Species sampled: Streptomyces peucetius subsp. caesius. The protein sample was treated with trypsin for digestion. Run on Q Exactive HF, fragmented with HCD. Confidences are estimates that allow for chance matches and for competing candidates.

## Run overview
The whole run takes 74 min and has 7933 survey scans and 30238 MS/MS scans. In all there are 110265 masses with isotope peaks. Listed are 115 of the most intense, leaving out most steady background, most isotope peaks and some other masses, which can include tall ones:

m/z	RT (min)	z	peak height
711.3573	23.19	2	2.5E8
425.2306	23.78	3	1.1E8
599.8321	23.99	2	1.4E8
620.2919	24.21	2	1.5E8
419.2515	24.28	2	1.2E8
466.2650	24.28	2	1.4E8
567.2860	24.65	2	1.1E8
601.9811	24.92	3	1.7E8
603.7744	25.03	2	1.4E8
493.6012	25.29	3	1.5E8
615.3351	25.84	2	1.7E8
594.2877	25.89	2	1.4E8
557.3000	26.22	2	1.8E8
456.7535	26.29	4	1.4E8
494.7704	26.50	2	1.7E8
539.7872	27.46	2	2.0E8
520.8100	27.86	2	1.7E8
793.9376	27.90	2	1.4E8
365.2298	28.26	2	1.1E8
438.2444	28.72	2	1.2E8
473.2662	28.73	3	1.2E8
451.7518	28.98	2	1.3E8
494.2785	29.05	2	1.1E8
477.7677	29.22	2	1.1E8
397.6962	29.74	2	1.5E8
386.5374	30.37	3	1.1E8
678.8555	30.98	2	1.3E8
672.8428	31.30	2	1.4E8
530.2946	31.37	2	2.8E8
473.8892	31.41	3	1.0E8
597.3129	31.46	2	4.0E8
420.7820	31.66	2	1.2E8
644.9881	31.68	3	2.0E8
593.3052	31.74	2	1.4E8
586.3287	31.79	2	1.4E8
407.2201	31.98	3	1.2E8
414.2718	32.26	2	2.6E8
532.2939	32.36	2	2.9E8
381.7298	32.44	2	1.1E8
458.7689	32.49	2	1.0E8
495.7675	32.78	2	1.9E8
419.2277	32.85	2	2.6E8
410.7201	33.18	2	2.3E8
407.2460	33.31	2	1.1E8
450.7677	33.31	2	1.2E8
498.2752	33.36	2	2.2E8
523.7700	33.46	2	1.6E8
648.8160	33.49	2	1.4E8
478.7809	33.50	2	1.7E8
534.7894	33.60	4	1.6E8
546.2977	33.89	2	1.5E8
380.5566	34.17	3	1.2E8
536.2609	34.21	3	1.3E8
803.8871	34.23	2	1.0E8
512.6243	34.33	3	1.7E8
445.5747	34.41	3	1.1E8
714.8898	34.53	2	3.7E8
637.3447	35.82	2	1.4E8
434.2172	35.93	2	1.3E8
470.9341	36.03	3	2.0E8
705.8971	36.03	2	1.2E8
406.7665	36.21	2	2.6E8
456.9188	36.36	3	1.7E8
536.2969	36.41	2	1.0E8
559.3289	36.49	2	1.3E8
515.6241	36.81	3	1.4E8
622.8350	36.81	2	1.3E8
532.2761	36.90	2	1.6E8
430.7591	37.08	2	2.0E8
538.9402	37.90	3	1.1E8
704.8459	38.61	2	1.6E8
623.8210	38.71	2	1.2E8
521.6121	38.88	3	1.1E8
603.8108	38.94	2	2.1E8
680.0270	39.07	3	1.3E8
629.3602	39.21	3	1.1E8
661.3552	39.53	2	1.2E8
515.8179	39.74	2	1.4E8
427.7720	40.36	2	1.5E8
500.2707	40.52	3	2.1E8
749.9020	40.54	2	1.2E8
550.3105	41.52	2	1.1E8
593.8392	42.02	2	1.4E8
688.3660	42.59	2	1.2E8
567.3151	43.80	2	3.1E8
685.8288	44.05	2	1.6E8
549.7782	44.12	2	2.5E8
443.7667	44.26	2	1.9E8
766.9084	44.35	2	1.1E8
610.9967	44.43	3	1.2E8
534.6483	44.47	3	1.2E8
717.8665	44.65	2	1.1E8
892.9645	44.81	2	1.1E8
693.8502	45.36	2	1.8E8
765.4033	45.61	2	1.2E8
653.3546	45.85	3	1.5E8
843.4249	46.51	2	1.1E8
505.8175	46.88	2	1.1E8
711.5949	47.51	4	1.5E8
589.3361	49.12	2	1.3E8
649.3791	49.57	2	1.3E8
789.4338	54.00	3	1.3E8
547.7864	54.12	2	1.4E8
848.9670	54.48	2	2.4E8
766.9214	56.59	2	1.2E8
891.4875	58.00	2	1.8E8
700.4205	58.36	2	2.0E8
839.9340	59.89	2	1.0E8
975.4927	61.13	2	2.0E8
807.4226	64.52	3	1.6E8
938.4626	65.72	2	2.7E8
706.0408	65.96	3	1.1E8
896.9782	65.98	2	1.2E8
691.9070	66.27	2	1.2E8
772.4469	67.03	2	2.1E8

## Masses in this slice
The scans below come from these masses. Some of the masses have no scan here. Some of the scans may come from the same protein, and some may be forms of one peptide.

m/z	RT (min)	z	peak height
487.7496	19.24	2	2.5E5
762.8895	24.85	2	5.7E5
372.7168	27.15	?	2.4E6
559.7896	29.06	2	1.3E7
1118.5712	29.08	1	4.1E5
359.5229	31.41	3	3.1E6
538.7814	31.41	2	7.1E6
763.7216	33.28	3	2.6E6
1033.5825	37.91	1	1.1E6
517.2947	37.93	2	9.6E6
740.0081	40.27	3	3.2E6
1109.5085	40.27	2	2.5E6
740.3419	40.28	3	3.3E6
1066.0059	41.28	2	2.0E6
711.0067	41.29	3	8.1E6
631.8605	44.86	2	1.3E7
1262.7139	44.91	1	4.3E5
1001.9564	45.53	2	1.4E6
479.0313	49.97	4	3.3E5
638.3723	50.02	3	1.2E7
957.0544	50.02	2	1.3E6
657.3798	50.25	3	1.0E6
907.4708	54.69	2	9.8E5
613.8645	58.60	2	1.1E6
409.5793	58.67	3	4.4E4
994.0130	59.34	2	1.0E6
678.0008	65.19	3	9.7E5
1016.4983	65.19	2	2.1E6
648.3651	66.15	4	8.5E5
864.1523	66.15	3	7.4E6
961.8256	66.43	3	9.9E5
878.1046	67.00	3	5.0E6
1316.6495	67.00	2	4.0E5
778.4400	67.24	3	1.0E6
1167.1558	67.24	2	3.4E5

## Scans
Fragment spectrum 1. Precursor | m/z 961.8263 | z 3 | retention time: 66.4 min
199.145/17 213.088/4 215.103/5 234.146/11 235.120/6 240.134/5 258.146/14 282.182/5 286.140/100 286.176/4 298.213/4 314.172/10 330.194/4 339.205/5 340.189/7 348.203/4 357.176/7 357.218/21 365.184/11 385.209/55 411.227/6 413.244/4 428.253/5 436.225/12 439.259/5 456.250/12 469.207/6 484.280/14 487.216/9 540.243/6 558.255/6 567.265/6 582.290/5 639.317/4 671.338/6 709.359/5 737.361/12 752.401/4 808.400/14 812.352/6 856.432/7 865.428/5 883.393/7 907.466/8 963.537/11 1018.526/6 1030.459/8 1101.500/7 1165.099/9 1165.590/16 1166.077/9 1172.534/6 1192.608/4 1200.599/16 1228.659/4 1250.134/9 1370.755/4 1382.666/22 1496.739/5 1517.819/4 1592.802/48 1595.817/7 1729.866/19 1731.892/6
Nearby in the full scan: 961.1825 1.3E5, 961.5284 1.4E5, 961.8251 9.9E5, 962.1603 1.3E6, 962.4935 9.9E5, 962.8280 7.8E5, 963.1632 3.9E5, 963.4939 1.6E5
Call: ADVVVAGGTEAAIHPLPIAAFANMMAMSK
Probability: 99%
Fragment ions: 234.146 y2 | 365.184 y3 | 436.225 y4 | 567.265 y5 | 812.352 y7 | 883.393 y8 | 1030.459 y9 | 1101.500 y10 | 1172.534 y11 | 1382.666 y13 | 1592.802 y15 | 1729.866 y16 | 865.428 y16++ | 1165.099 y23++ | 1200.599 y24++ | 1250.134 y25++ | 286.140 b3 | 385.209 b4 | 484.280 b5 | 856.432 y16-H2O++ | 752.401 b9-H2O | 258.146 a3 | 357.218 a4 | 199.145 int. VV | 215.103 int. DV | 235.120 int. HP | 282.182 int. PIA | 298.213 int. VVV | 314.172 int. DVV | 348.203 int. IHP | 413.244 int. DVVV

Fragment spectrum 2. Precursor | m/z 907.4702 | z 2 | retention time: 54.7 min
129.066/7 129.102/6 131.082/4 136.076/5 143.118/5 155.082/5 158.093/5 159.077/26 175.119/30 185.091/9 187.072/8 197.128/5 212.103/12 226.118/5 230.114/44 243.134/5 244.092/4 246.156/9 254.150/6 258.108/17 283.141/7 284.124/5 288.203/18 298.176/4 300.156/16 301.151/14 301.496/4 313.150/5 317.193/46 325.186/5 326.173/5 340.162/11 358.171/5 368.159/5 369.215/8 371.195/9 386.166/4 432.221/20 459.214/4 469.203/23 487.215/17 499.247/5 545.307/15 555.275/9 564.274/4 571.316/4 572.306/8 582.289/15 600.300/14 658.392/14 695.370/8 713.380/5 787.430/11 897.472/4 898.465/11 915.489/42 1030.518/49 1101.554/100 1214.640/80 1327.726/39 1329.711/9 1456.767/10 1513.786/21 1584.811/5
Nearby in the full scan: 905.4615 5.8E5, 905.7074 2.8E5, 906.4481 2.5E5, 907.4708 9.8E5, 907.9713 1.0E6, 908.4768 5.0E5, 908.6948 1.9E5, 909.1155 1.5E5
Call: TGAAGELLADQELLDAAR
Probability: 99%
Fragment ions: 175.119 y1 | 246.156 y2 | 317.193 y3 | 432.221 y4 | 545.307 y5 | 658.392 y6 | 787.430 y7 | 915.489 y8 | 1030.518 y9 | 1101.554 y10 | 1214.640 y11 | 1327.726 y12 | 1456.767 y13 | 1513.786 y14 | 159.077 b2 | 230.114 b3 | 301.151 b4 | 358.171 b5 | 487.215 b6 | 600.300 b7 | 713.380 b8 | 158.093 y1-NH3 | 897.472 y8-H2O | 212.103 b3-H2O | 283.141 b4-H2O | 340.162 b5-H2O | 469.203 b6-H2O | 582.289 b7-H2O | 695.370 b8-H2O | 131.082 a2 | 572.306 a7 | 898.465 prec-H2O++ | 129.066 int. GA | 187.072 int. GE | 243.134 int. EL | 244.092 int. DQ | 258.108 int. QE | 300.156 int. GEL | 371.195 int. QEL

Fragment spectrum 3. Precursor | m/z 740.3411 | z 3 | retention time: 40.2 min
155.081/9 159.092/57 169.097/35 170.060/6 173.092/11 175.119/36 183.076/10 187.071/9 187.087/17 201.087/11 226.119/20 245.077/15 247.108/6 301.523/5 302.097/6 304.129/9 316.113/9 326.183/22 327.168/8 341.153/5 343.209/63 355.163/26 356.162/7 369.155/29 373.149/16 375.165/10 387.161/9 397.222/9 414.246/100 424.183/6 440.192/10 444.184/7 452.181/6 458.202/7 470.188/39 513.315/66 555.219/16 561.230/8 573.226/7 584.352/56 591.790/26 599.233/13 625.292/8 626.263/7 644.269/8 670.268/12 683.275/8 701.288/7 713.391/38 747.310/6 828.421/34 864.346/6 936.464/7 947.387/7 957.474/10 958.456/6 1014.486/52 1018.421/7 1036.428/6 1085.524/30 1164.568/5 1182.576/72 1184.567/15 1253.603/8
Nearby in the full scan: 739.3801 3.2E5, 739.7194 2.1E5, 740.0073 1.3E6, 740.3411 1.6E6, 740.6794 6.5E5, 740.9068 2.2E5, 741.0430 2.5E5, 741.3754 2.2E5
Call: EAWADAGYTAPAGEDEAVAPAR as its M+1 isotope
Probability: 99%
Fragment ions: 175.119 y1 | 343.209 y3 | 414.246 y4 | 513.315 y5 | 584.352 y6 | 713.391 y7 | 828.421 y8 | 1014.486 y10 | 1085.524 y11 | 1182.576 y12 | 591.790 y12++ | 1253.603 y13 | 201.087 b2 | 458.202 b4 | 573.226 b5 | 644.269 b6 | 701.288 b7 | 864.346 b8 | 1036.428 b10 | 326.183 y3-NH3 | 397.222 y4-NH3 | 1164.568 y12-H2O | 183.076 b2-H2O | 369.155 b3-H2O | 440.192 b4-H2O | 555.219 b5-H2O | 626.263 b6-H2O | 683.275 b7-H2O | 947.387 b9-H2O | 1018.421 b10-H2O | 173.092 a2 | 169.097 int. AP | 187.071 int. AD | 226.119 int. PAG | 245.077 int. ED | 302.097 int. GED | 316.113 int. DEA | 355.163 int. PAGE | 373.149 int. WAD | 470.188 int. PAGED | 599.233 int. PAGEDE | 159.092 imm(W)

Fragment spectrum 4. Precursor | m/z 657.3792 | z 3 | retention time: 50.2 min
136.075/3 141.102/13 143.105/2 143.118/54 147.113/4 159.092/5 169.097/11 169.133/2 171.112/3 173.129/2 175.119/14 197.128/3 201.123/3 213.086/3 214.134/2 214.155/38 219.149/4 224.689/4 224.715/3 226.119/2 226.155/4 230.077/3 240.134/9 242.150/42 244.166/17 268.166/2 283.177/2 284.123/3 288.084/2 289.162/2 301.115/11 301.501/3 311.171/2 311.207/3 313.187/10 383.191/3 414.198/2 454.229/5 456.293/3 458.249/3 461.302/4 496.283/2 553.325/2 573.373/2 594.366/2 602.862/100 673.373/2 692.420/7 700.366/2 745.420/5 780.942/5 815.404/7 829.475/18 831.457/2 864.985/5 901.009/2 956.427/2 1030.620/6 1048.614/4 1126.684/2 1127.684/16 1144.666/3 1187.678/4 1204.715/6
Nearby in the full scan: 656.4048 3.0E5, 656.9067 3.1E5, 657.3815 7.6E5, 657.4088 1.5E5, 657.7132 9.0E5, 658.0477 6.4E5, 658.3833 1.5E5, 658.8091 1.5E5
Call: [Carbamidomethyl]-IAAPAAVDPGEVLPRPLAR
Probability: 85%
Fragment ions: 175.119 y1 | 456.293 y4 | 461.302 y8++ | 1204.715 y11 | 602.862 y11++ | 745.420 y14++ | 780.942 y15++ | 829.475 y16++ | 864.985 y17++ | 171.112 b1 | 242.150 b2 | 313.187 b3 | 692.420 y6-NH3 | 1187.678 y11-NH3 | 143.118 a1 | 214.155 a2 | 141.102 int. AP-CO | 169.097 int. AP | 213.086 int. DP | 240.134 int. AAP | 284.123 int. PGE | 311.171 int. AAPA | 383.191 int. AVDP | 454.229 int. PAAVD

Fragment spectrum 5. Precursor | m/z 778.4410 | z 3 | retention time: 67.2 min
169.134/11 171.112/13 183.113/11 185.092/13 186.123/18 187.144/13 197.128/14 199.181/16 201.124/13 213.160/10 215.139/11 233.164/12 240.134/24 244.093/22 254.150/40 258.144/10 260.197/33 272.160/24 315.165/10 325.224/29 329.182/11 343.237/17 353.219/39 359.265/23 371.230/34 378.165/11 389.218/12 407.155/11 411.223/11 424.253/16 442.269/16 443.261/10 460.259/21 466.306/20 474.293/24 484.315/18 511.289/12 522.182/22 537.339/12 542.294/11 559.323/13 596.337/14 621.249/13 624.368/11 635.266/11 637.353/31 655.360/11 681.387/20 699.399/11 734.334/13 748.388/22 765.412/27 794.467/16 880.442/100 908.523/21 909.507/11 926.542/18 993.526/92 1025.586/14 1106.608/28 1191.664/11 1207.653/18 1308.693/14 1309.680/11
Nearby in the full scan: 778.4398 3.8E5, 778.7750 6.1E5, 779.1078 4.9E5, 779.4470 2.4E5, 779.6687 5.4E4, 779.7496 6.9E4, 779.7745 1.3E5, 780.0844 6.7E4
Call: LGTVIASGIGGVTTLLDQYDVLK
Probability: 99%
Fragment ions: 260.197 y2 | 359.265 y3 | 474.293 y4 | 637.353 y5 | 765.412 y6 | 880.442 y7 | 993.526 y8 | 1106.608 y9 | 1207.653 y10 | 1308.693 y11 | 171.112 b2 | 272.160 b3 | 371.230 b4 | 484.315 b5 | 699.399 b8 | 926.542 b11 | 1025.586 b12 | 748.388 y6-NH3 | 254.150 b3-H2O | 353.219 b4-H2O | 466.306 b5-H2O | 537.339 b6-H2O | 624.368 b7-H2O | 681.387 b8-H2O | 794.467 b9-H2O | 908.523 b11-H2O | 183.113 int. TV-H2O | 187.144 int. TL-CO | 197.128 int. TL-H2O | 201.124 int. TV | 213.160 int. VI | 215.139 int. TL | 240.134 int. GTV-H2O | 244.093 int. DQ | 258.144 int. GTV | 315.165 int. SGIG | 329.182 int. IASG | 378.165 int. YDV | 407.155 int. DQY | 522.182 int. DQYD

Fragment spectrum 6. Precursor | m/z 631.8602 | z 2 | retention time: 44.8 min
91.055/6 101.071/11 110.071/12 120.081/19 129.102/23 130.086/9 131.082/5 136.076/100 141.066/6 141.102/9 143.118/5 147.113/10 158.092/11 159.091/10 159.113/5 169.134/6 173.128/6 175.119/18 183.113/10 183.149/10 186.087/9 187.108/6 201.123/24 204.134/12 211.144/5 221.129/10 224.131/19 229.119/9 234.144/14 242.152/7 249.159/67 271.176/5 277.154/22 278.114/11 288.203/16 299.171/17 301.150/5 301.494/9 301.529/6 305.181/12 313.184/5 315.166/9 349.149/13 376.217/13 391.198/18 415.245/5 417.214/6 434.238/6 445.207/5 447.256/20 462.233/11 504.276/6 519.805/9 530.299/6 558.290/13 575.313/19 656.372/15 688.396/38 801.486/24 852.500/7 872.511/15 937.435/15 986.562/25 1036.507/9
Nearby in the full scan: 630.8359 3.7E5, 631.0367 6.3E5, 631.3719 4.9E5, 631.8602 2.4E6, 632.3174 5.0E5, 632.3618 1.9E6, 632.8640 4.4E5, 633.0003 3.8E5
Call: IYNALLQAAASK
Probability: 99%
Fragment ions: 147.113 y1 | 234.144 y2 | 305.181 y3 | 376.217 y4 | 447.256 y5 | 801.486 y8 | 872.511 y9 | 986.562 y10 | 277.154 b2 | 391.198 b3 | 462.233 b4 | 575.313 b5 | 688.396 b6 | 129.102 y1-H2O | 130.086 y1-NH3 | 445.207 b4-NH3 | 558.290 b5-NH3 | 249.159 a2 | 434.238 a4 | 158.092 int. NA-CO | 186.087 int. NA | 278.114 int. YN | 299.171 int. NAL | 301.150 int. AAAS | 313.184 int. LQA | 349.149 int. YNA | 101.071 imm(Q) | 136.076 imm(Y)

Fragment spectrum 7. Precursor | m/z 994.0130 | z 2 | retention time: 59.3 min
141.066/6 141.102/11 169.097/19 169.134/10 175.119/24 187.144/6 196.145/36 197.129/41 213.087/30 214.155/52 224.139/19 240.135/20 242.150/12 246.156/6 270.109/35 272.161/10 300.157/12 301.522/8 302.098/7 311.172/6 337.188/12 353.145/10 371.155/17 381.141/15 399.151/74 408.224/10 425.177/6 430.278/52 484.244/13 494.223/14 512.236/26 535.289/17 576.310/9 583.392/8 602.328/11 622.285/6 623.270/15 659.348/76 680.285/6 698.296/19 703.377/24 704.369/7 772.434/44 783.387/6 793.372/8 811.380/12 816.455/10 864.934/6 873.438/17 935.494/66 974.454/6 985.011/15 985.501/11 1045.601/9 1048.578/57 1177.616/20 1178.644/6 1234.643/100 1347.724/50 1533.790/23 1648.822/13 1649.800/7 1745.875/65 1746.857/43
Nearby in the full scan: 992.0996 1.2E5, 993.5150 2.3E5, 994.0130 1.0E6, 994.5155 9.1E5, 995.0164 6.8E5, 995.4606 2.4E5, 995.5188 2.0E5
Call: QLPDGELGELYIGGDALAR
Probability: 99%
Fragment ions: 175.119 y1 | 246.156 y2 | 430.278 y4 | 602.328 y6 | 659.348 y7 | 772.434 y8 | 935.494 y9 | 1048.578 y10 | 1177.616 y11 | 1234.643 y12 | 1347.724 y13 | 1533.790 y15 | 1648.822 y16 | 1745.875 y17 | 873.438 y17++ | 242.150 b2 | 864.934 y17-NH3++ | 224.139 b2-H2O | 494.223 b5-NH3 | 622.285 b6-H2O | 623.270 b6-NH3 | 793.372 b8-NH3 | 214.155 a2 | 985.011 prec-H2O++ | 985.501 prec-NH3++ | 213.087 int. PD | 270.109 int. PDG | 300.157 int. GEL | 302.098 int. DGE | 399.151 int. PDGE | 512.236 int. PDGEL

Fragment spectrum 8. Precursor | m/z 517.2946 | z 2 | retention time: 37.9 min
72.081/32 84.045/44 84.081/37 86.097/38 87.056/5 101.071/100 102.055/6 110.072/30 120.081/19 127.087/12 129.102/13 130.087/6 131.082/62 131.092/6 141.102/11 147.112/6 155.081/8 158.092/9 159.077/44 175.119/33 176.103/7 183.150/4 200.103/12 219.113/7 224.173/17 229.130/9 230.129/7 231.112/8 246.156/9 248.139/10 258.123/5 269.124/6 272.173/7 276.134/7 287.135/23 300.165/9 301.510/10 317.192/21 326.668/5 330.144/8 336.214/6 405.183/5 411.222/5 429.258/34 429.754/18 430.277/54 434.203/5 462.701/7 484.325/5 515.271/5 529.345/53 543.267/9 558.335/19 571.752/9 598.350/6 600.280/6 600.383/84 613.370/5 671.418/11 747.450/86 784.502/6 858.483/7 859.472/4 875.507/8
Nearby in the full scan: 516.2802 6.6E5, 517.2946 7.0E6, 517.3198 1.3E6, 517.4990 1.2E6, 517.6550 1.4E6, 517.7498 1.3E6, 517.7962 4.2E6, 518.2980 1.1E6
Call: SAQFAVIAAR
Probability: 99%
Fragment ions: 175.119 y1 | 246.156 y2 | 317.192 y3 | 430.277 y4 | 529.345 y5 | 600.383 y6 | 747.450 y7 | 875.507 y8 | 159.077 b2 | 287.135 b3 | 434.203 b4 | 859.472 b9 | 158.092 y1-NH3 | 229.130 y2-NH3 | 300.165 y3-NH3 | 858.483 y8-NH3 | 269.124 b3-H2O | 131.082 a2 | 200.103 int. AQ | 219.113 int. FA | 248.139 int. QF-CO | 276.134 int. QF | 72.081 imm(V) | 84.045 imm(Q-NH3) | 86.097 imm(L/I) | 101.071 imm(Q) | 120.081 imm(F)

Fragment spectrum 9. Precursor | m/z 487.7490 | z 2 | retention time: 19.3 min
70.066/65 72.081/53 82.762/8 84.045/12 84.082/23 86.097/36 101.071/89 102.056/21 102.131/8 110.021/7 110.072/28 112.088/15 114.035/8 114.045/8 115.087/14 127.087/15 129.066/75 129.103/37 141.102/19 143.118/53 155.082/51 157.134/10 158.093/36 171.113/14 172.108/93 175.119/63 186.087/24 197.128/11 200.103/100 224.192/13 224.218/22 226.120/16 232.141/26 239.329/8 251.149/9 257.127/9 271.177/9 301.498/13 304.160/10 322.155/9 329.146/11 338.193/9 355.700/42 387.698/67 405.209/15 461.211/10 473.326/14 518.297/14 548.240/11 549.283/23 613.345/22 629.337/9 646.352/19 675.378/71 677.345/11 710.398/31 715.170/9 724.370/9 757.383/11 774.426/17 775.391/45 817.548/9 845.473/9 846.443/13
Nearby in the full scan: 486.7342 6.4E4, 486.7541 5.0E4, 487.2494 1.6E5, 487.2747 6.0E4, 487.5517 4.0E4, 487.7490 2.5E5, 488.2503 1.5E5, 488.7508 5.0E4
Call: [Carbamidomethyl]-AAEQLTER
Probability: 85%
Fragment ions: 175.119 y1 | 304.160 y2 | 405.209 y3 | 518.297 y4 | 646.352 y5 | 775.391 y6 | 129.066 b1 | 200.103 b2 | 329.146 b3 | 158.093 y1-NH3 | 757.383 y6-H2O | 101.071 a1 | 172.108 a2 | 84.045 imm(E-H2O) | 86.097 imm(L/I) | 102.056 imm(E) | 112.088 imm(R-NH3)

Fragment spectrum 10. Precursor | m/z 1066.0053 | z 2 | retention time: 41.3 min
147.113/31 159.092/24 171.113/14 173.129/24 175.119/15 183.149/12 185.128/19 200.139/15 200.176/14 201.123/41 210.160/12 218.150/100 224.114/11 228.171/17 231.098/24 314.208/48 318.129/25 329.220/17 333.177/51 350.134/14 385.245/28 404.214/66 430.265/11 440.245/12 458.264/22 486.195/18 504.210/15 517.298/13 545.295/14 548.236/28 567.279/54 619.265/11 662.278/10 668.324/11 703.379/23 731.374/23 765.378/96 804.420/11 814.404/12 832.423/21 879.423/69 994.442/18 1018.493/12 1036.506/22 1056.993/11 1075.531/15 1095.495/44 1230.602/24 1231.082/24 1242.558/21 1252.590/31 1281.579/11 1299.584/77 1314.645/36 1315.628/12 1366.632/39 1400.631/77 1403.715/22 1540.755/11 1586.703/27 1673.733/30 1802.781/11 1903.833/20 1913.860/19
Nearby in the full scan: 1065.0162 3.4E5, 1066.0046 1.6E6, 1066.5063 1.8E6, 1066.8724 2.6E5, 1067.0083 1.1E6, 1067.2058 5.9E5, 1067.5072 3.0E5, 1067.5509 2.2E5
Call: KVTESWTGFTDNPTYADAK
Probability: 99%
Fragment ions: 147.113 y1 | 218.150 y2 | 333.177 y3 | 404.214 y4 | 567.279 y5 | 668.324 y6 | 765.378 y7 | 879.423 y8 | 994.442 y9 | 1095.495 y10 | 1242.558 y11 | 1299.584 y12 | 1400.631 y13 | 1586.703 y14 | 1673.733 y15 | 1802.781 y16 | 1903.833 y17 | 228.171 b2 | 329.220 b3 | 458.264 b4 | 545.295 b5 | 731.374 b6 | 832.423 b7 | 1036.506 b9 | 1252.590 b11 | 1366.632 b12 | 1913.860 b17 | 200.139 y2-H2O | 201.123 y2-NH3 | 1281.579 y12-H2O | 210.160 b2-H2O | 440.245 b4-H2O | 814.404 b7-H2O | 1018.493 b9-H2O | 200.176 a2 | 430.265 a4 | 517.298 a5 | 703.379 a6 | 1056.993 prec-H2O++ | 231.098 int. TE | 318.129 int. TES | 350.134 int. YAD | 504.210 int. TESW | 548.236 int. PTYAD | 159.092 imm(W)

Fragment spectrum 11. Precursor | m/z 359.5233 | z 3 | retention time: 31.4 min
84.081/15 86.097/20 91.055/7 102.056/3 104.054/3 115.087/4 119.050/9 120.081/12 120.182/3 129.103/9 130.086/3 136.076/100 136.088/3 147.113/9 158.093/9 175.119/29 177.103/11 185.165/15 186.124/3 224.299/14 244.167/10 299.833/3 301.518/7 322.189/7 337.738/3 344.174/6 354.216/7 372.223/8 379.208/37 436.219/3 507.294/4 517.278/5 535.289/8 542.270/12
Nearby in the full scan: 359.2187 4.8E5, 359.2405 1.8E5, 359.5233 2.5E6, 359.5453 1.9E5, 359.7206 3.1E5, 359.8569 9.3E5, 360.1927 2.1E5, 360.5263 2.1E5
Call: KGVSYYGFR
Probability: 99%
Fragment ions: 175.119 y1 | 322.189 y2 | 379.208 y3 | 542.270 y4 | 186.124 b2 | 372.223 b4 | 535.289 b5 | 158.093 y1-NH3 | 354.216 b4-H2O | 517.278 b5-H2O | 507.294 a5 | 84.081 imm(K-NH3) | 120.081 imm(F) | 136.076 imm(Y)

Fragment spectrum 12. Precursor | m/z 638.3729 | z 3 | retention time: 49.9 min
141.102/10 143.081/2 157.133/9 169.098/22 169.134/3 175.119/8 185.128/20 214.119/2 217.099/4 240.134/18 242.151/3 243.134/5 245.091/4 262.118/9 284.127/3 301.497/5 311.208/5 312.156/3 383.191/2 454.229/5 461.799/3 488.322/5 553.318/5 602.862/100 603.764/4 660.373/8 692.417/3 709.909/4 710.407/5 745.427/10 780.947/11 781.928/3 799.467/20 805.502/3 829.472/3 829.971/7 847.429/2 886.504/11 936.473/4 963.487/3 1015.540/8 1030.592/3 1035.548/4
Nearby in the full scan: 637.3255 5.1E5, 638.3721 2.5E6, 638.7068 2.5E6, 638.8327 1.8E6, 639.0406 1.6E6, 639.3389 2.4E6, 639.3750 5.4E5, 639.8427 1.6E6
Compared with scan 4, the neutral mass is about 57.02 Da lighter. Recurring here: that scan's y1, y11++, y14++, y15++ and y16++. Moved by the same mass: scan 4's b2 to 185.128.
Call: IAAPAAVDPGEVLPRPLAR
Probability: 90%
Fragment ions: 175.119 y1 | 602.862 y11++ | 660.373 y12++ | 709.909 y13++ | 745.427 y14++ | 780.947 y15++ | 829.472 y16++ | 553.318 y16+++ | 185.128 b2 | 692.417 y6-NH3 | 805.502 y7-NH3 | 157.133 a2 | 141.102 int. AP-CO | 143.081 int. AA | 169.098 int. AP | 240.134 int. AAP | 242.151 int. AAV | 312.156 int. VDP | 383.191 int. AVDP | 454.229 int. PAAVD | 710.407 y13++ iso1

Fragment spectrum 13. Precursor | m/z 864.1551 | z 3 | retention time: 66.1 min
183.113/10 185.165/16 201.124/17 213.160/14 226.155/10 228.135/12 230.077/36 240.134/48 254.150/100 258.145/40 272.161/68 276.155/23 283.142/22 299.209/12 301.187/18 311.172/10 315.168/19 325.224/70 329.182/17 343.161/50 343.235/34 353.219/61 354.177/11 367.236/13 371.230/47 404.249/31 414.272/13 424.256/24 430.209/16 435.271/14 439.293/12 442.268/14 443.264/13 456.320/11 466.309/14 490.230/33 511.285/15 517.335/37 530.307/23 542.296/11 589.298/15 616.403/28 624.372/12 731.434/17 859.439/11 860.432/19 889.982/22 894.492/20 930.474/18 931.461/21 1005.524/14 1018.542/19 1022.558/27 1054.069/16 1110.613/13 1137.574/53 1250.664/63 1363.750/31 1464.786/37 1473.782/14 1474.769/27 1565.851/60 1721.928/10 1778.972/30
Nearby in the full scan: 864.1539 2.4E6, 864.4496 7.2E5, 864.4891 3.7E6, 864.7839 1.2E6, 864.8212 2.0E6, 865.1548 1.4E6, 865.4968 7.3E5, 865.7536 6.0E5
Relative to scan 5, this peptide measures about 257.14 Da heavier. Shared peaks include scan 5's b3 and b4. Shifted by that mass: that scan's y2 to 517.335 (y4 here), y3 to 616.403 (y5 here), y4 to 731.434 (y6 here), y5 to 894.492 (y7 here), y6 to 1022.558 (y8 here).
Call: LGTVIASGIGGVTTLLDQYDVLKEK
Probability: 99%
Fragment ions: 276.155 y2 | 404.249 y3 | 517.335 y4 | 616.403 y5 | 731.434 y6 | 894.492 y7 | 1022.558 y8 | 1137.574 y9 | 1250.664 y10 | 1363.750 y11 | 1464.786 y12 | 1565.851 y13 | 1721.928 y15 | 1778.972 y16 | 889.982 y16++ | 1018.542 y19++ | 1054.069 y20++ | 1110.613 y21++ | 272.161 b3 | 371.230 b4 | 258.145 y2-H2O | 1005.524 y8-NH3 | 254.150 b3-H2O | 353.219 b4-H2O | 466.309 b5-H2O | 624.372 b7-H2O | 343.235 a4 | 183.113 int. TV-H2O | 185.165 int. VI-CO | 201.124 int. TV | 213.160 int. VI | 228.135 int. GIG | 315.168 int. SGIG | 329.182 int. IASG

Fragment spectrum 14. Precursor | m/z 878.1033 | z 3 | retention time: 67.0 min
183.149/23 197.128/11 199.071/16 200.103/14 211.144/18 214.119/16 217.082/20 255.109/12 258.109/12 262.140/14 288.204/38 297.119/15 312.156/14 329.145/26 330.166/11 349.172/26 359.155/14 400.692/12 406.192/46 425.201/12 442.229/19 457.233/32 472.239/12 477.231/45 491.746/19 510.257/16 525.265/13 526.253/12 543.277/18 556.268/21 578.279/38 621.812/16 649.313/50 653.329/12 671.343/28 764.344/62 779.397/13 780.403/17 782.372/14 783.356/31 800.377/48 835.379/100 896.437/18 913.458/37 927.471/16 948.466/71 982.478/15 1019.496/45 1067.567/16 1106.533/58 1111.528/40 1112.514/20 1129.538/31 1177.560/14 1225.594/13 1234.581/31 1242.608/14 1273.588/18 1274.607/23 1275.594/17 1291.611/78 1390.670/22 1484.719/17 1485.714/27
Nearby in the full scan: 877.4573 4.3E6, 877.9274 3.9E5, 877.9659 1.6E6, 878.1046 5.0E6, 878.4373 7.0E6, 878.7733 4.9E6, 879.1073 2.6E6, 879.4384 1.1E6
Call: QAEITQEISEIVGGASALADATAGSDK
Probability: 99%
Fragment ions: 262.140 y2 | 349.172 y3 | 406.192 y4 | 477.231 y5 | 578.279 y6 | 649.313 y7 | 764.344 y8 | 835.379 y9 | 948.466 y10 | 1019.496 y11 | 510.257 y11++ | 1106.533 y12 | 1177.560 y13 | 1234.581 y14 | 1291.611 y15 | 1390.670 y16 | 200.103 b2 | 329.145 b3 | 442.229 b4 | 543.277 b5 | 671.343 b6 | 800.377 b7 | 913.458 b8 | 1129.538 b10 | 1242.608 b11 | 1273.588 y15-H2O | 425.201 b4-NH3 | 525.265 b5-H2O | 526.253 b5-NH3 | 653.329 b6-H2O | 782.372 b7-H2O | 783.356 b7-NH3 | 896.437 b8-NH3 | 982.478 b9-H2O | 1111.528 b10-H2O | 1112.514 b10-NH3 | 1225.594 b11-NH3 | 199.071 int. SE-H2O | 214.119 int. VGG | 217.082 int. SE | 258.109 int. QE | 312.156 int. EIS-H2O | 330.166 int. EIS | 359.155 int. TQE | 472.239 int. EITQ

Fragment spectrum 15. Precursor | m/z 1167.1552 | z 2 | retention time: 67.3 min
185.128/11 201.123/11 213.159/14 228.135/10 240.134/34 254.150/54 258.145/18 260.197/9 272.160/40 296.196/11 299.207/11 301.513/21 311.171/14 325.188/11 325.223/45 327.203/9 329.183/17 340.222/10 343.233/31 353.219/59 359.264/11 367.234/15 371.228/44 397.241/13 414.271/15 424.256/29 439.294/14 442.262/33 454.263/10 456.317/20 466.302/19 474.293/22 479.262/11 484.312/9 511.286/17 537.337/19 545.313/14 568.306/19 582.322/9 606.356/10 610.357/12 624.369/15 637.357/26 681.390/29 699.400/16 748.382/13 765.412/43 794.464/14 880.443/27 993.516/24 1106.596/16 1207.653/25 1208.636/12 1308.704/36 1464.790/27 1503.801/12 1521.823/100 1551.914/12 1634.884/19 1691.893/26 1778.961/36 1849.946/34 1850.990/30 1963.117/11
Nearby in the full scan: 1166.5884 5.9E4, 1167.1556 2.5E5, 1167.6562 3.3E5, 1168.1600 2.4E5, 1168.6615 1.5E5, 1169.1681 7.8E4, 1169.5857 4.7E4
The same neutral mass as scan 5, in a different charge state and at about the same time. Shared peaks include scan 5's y4, y5, y6, y7, y8, y9, y10 and y11.
Call: LGTVIASGIGGVTTLLDQYDVLK
Probability: 99%
Fragment ions: 260.197 y2 | 359.264 y3 | 474.293 y4 | 637.357 y5 | 765.412 y6 | 880.443 y7 | 993.516 y8 | 1106.596 y9 | 1207.653 y10 | 1308.704 y11 | 1464.790 y13 | 1521.823 y14 | 1634.884 y15 | 1691.893 y16 | 1778.961 y17 | 272.160 b3 | 371.228 b4 | 484.312 b5 | 699.400 b8 | 748.382 y6-NH3 | 1503.801 y14-H2O | 254.150 b3-H2O | 353.219 b4-H2O | 466.302 b5-H2O | 537.337 b6-H2O | 624.369 b7-H2O | 681.390 b8-H2O | 794.464 b9-H2O | 343.233 a4 | 456.317 a5 | 185.128 int. IA | 201.123 int. TV | 213.159 int. VI | 228.135 int. GIG | 240.134 int. GTV-H2O | 258.145 int. GTV | 327.203 int. IGGV | 329.183 int. IASG

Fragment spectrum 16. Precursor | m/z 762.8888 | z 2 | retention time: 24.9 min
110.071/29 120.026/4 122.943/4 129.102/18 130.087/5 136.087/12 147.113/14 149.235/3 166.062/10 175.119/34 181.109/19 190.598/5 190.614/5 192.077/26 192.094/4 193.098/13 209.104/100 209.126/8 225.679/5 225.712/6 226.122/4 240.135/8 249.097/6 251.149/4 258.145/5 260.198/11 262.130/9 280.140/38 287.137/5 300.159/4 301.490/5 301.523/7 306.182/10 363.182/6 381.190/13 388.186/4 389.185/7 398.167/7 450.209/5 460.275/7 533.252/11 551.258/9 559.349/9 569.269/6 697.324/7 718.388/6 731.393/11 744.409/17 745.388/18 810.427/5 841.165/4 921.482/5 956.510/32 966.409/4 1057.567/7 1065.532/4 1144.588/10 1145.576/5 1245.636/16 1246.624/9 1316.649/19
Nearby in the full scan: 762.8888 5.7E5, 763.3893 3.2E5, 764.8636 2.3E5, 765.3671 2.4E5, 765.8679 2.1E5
Call: AHATSTPQGDVAEIK
Probability: 99%
Fragment ions: 147.113 y1 | 260.198 y2 | 460.275 y4 | 559.349 y5 | 731.393 y7 | 956.510 y9 | 1057.567 y10 | 1144.588 y11 | 1245.636 y12 | 209.104 b2 | 280.140 b3 | 381.190 b4 | 569.269 b6 | 533.252 b11++ | 129.102 y1-H2O | 130.087 y1-NH3 | 262.130 b3-H2O | 363.182 b4-H2O | 450.209 b5-H2O | 551.258 b6-H2O | 389.185 b8-NH3++ | 181.109 a2 | 398.167 int. PQGD | 110.071 imm(H)

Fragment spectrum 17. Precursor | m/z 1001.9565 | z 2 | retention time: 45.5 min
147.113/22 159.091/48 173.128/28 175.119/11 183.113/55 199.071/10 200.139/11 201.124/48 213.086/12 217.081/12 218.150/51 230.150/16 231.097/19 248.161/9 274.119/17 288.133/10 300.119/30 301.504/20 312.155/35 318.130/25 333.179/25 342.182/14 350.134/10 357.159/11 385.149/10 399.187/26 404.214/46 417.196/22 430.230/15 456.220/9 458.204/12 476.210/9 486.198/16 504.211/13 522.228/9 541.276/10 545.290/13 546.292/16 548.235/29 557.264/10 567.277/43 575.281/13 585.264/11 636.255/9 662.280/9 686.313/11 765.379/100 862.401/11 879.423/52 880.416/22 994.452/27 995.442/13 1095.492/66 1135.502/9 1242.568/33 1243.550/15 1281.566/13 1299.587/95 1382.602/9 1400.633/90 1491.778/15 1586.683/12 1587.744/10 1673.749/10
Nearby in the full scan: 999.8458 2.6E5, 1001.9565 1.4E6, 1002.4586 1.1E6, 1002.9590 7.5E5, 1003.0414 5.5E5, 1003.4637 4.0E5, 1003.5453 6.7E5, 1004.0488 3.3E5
Against scan 10, the neutral mass is about 128.10 Da lighter. Shared peaks include that scan's y7, y8, y9, y10, y11, y12, y13 and y15. Moved by the same mass: that scan's b3 to 201.124 (b2 here), b5 to 417.196 (b4 here).
Call: VTESWTGFTDNPTYADAK
Probability: 99%
Fragment ions: 147.113 y1 | 218.150 y2 | 333.179 y3 | 404.214 y4 | 567.277 y5 | 765.379 y7 | 879.423 y8 | 994.452 y9 | 1095.492 y10 | 1242.568 y11 | 1299.587 y12 | 1400.633 y13 | 1673.749 y15 | 201.124 b2 | 417.196 b4 | 200.139 y2-H2O | 862.401 y8-NH3 | 1281.566 y12-H2O | 183.113 b2-H2O | 312.155 b3-H2O | 399.187 b4-H2O | 585.264 b5-H2O | 686.313 b6-H2O | 173.128 a2 | 199.071 int. ES-H2O | 213.086 int. TE-H2O | 217.081 int. ES | 231.097 int. TE | 274.119 int. SW | 288.133 int. WT | 300.119 int. TES-H2O | 318.130 int. TES | 350.134 int. YAD | 504.211 int. TESW | 548.235 int. PTYAD | 159.091 imm(W)

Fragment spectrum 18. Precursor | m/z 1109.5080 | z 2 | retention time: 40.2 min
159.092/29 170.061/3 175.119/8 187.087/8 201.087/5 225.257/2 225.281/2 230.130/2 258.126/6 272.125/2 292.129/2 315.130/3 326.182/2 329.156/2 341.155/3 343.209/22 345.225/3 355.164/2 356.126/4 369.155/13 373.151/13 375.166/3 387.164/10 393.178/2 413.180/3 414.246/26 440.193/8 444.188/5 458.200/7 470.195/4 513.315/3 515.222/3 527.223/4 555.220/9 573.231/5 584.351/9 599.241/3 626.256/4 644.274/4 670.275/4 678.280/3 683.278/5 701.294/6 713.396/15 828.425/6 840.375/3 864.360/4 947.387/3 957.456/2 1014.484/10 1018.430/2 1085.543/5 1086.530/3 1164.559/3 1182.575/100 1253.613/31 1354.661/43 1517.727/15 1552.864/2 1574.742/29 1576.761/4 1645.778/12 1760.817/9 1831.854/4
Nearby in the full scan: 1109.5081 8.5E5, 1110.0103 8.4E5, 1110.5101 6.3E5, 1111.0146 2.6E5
Call: EAWADAGYTAPAGEDEAVAPAR
Probability: 99%
Fragment ions: 175.119 y1 | 343.209 y3 | 414.246 y4 | 513.315 y5 | 584.351 y6 | 713.396 y7 | 828.425 y8 | 957.456 y9 | 1014.484 y10 | 1182.575 y12 | 1253.613 y13 | 1354.661 y14 | 1517.727 y15 | 1574.742 y16 | 1645.778 y17 | 1760.817 y18 | 1831.854 y19 | 201.087 b2 | 387.164 b3 | 458.200 b4 | 573.231 b5 | 644.274 b6 | 701.294 b7 | 864.360 b8 | 326.182 y3-NH3 | 1164.559 y12-H2O | 369.155 b3-H2O | 440.193 b4-H2O | 555.220 b5-H2O | 626.256 b6-H2O | 683.278 b7-H2O | 947.387 b9-H2O | 1018.430 b10-H2O | 230.130 int. AW-CO | 258.126 int. AW | 292.129 int. AGY | 315.130 int. ADAG | 355.164 int. PAGE | 373.151 int. WAD | 393.178 int. AGYT | 444.188 int. AWAD | 159.092 imm(W)

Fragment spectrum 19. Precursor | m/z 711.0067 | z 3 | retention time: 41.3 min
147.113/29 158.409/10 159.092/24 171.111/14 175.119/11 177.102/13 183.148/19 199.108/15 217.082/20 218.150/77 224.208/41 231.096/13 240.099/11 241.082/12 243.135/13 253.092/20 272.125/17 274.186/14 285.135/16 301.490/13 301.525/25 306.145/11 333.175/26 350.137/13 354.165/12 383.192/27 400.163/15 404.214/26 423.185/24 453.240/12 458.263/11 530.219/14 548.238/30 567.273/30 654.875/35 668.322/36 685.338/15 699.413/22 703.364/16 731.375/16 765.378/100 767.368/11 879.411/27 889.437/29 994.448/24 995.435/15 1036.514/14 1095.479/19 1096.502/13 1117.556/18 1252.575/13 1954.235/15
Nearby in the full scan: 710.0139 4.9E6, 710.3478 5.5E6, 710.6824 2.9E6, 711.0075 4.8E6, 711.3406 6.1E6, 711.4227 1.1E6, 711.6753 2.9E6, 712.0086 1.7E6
The same neutral mass as scan 10, in a different charge state and at about the same time. Shared peaks include that scan's y3, y4, y5, y6, y7, y8, y9 and y10.
Call: KVTESWTGFTDNPTYADAK
Probability: 99%
Fragment ions: 147.113 y1 | 218.150 y2 | 333.175 y3 | 404.214 y4 | 567.273 y5 | 668.322 y6 | 765.378 y7 | 383.192 y7++ | 879.411 y8 | 994.448 y9 | 1095.479 y10 | 458.263 b4 | 731.375 b6 | 889.437 b8 | 1036.514 b9 | 1252.575 b11 | 171.111 int. PT-CO | 199.108 int. PT | 217.082 int. ES | 231.096 int. TE | 306.145 int. TGF | 350.137 int. YAD | 548.238 int. PTYAD | 159.092 imm(W)

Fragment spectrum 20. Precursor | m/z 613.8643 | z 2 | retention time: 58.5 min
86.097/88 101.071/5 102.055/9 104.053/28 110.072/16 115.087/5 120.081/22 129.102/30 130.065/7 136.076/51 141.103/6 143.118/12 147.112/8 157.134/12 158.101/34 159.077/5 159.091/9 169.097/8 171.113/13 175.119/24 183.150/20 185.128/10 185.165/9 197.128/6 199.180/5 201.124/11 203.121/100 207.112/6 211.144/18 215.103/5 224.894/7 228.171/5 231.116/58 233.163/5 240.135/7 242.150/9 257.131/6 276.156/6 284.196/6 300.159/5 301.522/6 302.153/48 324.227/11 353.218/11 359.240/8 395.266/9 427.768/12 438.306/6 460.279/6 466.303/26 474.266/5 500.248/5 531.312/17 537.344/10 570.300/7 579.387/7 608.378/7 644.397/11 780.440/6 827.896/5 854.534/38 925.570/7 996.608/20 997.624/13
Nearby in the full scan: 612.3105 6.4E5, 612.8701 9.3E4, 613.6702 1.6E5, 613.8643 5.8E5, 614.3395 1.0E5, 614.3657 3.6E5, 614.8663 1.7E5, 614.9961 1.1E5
Call: MVAAPLIAAIEK
Probability: 99%
Fragment ions: 147.112 y1 | 276.156 y2 | 460.279 y4 | 531.312 y5 | 644.397 y6 | 854.534 y8 | 427.768 y8++ | 925.570 y9 | 996.608 y10 | 231.116 b2 | 302.153 b3 | 129.102 y1-H2O | 203.121 a2 | 141.103 int. AP-CO | 143.118 int. VA-CO | 157.134 int. IA-CO | 169.097 int. AP | 171.113 int. VA | 183.150 int. PL-CO | 185.128 int. IA | 211.144 int. PL | 240.135 int. AAP | 242.150 int. VAA | 324.227 int. PLI | 353.218 int. AAPL | 395.266 int. APLI | 466.303 int. PLIAA | 579.387 int. PLIAAI | 86.097 imm(L/I) | 102.055 imm(E) | 104.053 imm(M)

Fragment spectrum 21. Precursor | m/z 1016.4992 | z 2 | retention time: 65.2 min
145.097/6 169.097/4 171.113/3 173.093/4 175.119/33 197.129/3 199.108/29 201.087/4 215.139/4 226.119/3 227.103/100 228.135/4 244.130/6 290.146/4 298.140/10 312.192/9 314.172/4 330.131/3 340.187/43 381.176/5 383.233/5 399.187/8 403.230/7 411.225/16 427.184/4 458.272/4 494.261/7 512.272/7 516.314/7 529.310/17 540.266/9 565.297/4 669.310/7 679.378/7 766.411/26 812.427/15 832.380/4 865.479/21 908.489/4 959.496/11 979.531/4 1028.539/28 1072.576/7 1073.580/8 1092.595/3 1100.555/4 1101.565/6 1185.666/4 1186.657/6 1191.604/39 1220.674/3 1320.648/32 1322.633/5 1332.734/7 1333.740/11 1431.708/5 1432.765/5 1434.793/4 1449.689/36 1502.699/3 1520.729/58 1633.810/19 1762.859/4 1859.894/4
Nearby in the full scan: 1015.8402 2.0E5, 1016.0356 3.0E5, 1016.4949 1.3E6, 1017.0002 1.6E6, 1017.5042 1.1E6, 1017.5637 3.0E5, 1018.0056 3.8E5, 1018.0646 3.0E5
Call: TAPEIAEEYYVSYLLDR
Probability: 99%
Fragment ions: 175.119 y1 | 290.146 y2 | 403.230 y3 | 516.314 y4 | 679.378 y5 | 766.411 y6 | 865.479 y7 | 1028.539 y8 | 1191.604 y9 | 1320.648 y10 | 1449.689 y11 | 1520.729 y12 | 1633.810 y13 | 1762.859 y14 | 1859.894 y15 | 173.093 b2 | 399.187 b4 | 512.272 b5 | 381.176 b4-H2O | 494.261 b5-H2O | 565.297 b6-H2O | 145.097 a2 | 169.097 int. AP | 199.108 int. PE-CO | 201.087 int. AE | 227.103 int. PE | 298.140 int. APE | 314.172 int. EIA | 330.131 int. AEE | 340.187 int. PEI | 411.225 int. APEI | 540.266 int. PEIAE | 669.310 int. PEIAEE

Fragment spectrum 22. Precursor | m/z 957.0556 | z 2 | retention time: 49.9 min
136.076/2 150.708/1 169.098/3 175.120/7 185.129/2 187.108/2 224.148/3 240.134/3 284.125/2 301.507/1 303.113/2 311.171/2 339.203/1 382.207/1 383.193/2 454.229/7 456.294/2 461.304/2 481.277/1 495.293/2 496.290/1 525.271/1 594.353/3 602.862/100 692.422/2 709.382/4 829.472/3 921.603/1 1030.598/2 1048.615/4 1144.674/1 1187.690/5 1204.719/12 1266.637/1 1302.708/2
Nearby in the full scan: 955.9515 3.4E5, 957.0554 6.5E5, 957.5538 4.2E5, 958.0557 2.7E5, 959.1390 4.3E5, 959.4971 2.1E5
Same neutral mass as scan 12, in a different charge state and at about the same time. Recurring here: scan 12's b2, y1, y11++ and y16++.
Call: IAAPAAVDPGEVLPRPLAR
Probability: 90%
Fragment ions: 175.120 y1 | 456.294 y4 | 921.603 y8 | 1204.719 y11 | 602.862 y11++ | 829.472 y16++ | 185.129 b2 | 495.293 b6 | 709.382 b8 | 692.422 y6-NH3 | 1187.690 y11-NH3 | 1302.708 y12-NH3 | 169.098 int. AP | 240.134 int. AAP | 284.125 int. PGE | 311.171 int. AAPA | 339.203 int. PAAV | 383.193 int. AVDP | 454.229 int. PAAVD

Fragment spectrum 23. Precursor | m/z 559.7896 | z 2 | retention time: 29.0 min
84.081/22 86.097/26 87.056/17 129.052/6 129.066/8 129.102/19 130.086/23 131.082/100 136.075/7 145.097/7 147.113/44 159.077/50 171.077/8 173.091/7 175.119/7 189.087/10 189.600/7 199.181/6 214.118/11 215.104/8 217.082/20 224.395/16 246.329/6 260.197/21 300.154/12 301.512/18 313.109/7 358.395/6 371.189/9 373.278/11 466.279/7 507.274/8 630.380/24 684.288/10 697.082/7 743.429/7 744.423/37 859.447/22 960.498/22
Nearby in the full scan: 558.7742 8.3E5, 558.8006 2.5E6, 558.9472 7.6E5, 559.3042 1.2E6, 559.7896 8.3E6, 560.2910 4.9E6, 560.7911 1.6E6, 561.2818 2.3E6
Call: SATDNAGELIK
Probability: 99%
Fragment ions: 147.113 y1 | 260.197 y2 | 373.278 y3 | 630.380 y6 | 744.423 y7 | 859.447 y8 | 960.498 y9 | 159.077 b2 | 129.102 y1-H2O | 130.086 y1-NH3 | 507.274 y10-H2O++ | 131.082 a2 | 129.066 int. AG | 145.097 int. AT-CO | 173.091 int. AT | 189.087 int. TD-CO | 217.082 int. TD | 300.154 int. GEL | 371.189 int. AGEL | 84.081 imm(K-NH3) | 86.097 imm(L/I) | 87.056 imm(N)

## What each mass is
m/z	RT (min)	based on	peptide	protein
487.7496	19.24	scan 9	[Carbamidomethyl]-AAEQLTER	atpG
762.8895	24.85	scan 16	AHATSTPQGDVAEIK	3-oxoacyl-[acyl-carrier-protein] synthase 2 (A0ABY6I6U0)
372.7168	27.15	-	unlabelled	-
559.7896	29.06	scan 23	SATDNAGELIK	atpG
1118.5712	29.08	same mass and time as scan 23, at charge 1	SATDNAGELIK	atpG
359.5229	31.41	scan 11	KGVSYYGFR	atpG
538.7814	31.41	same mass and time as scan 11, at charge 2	KGVSYYGFR	atpG
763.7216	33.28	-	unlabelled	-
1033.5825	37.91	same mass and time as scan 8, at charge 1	SAQFAVIAAR	3-oxoacyl-[acyl-carrier-protein] synthase 2 (A0ABY6I6U0)
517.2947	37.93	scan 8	SAQFAVIAAR	3-oxoacyl-[acyl-carrier-protein] synthase 2 (A0ABY6I6U0)
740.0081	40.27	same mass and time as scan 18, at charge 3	EAWADAGYTAPAGEDEAVAPAR	3-oxoacyl-[acyl-carrier-protein] synthase 2 (A0ABY6I6U0)
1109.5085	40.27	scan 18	EAWADAGYTAPAGEDEAVAPAR	3-oxoacyl-[acyl-carrier-protein] synthase 2 (A0ABY6I6U0)
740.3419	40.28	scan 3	EAWADAGYTAPAGEDEAVAPAR as its M+1 isotope	3-oxoacyl-[acyl-carrier-protein] synthase 2 (A0ABY6I6U0)
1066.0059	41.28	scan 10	KVTESWTGFTDNPTYADAK	atpG
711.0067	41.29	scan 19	KVTESWTGFTDNPTYADAK	atpG
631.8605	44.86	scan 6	IYNALLQAAASK	atpG
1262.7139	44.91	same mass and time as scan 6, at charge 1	IYNALLQAAASK	atpG
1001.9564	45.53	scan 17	VTESWTGFTDNPTYADAK	atpG
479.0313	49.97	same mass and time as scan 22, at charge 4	IAAPAAVDPGEVLPRPLAR	3-oxoacyl-[acyl-carrier-protein] synthase 2 (A0ABY6I6U0)
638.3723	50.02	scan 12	IAAPAAVDPGEVLPRPLAR	3-oxoacyl-[acyl-carrier-protein] synthase 2 (A0ABY6I6U0)
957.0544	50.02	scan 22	IAAPAAVDPGEVLPRPLAR	3-oxoacyl-[acyl-carrier-protein] synthase 2 (A0ABY6I6U0)
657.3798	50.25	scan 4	[Carbamidomethyl]-IAAPAAVDPGEVLPRPLAR	3-oxoacyl-[acyl-carrier-protein] synthase 2 (A0ABY6I6U0)
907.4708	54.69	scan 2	TGAAGELLADQELLDAAR	-
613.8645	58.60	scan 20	MVAAPLIAAIEK	atpG
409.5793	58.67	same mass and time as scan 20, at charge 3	MVAAPLIAAIEK	atpG
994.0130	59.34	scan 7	QLPDGELGELYIGGDALAR	-
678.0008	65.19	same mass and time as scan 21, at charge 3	TAPEIAEEYYVSYLLDR	-
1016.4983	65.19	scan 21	TAPEIAEEYYVSYLLDR	-
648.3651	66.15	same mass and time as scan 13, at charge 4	LGTVIASGIGGVTTLLDQYDVLKEK	3-oxoacyl-[acyl-carrier-protein] synthase 2 (A0ABY6I6U0)
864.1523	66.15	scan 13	LGTVIASGIGGVTTLLDQYDVLKEK	3-oxoacyl-[acyl-carrier-protein] synthase 2 (A0ABY6I6U0)
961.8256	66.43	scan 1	ADVVVAGGTEAAIHPLPIAAFANMMAMSK	3-oxoacyl-[acyl-carrier-protein] synthase 2 (A0ABY6I6U0)
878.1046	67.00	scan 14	QAEITQEISEIVGGASALADATAGSDK	atpG
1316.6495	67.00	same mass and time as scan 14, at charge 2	QAEITQEISEIVGGASALADATAGSDK	atpG
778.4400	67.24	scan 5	LGTVIASGIGGVTTLLDQYDVLK	3-oxoacyl-[acyl-carrier-protein] synthase 2 (A0ABY6I6U0)
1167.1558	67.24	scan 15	LGTVIASGIGGVTTLLDQYDVLK	3-oxoacyl-[acyl-carrier-protein] synthase 2 (A0ABY6I6U0)

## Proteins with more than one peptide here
- Scans 1, 3, 4, 5, 8, 12, 13, 15, 16, 18 and 22: 7 peptides of 3-oxoacyl-[acyl-carrier-protein] synthase 2 (OGH68_10895, A0ABY6I6U0). These scans cover residues 52-70, 75-131, 189-217 and 309-323 of its 420 residues.
- Scans 6, 9, 10, 11, 14, 17, 19, 20 and 23: 8 peptides of ATP synthase gamma chain (atpG, A0ABY6IES3). These scans cover residues 99-106, 122-130, 133-163, 237-248, 258-268 and 279-305 of its 305 residues.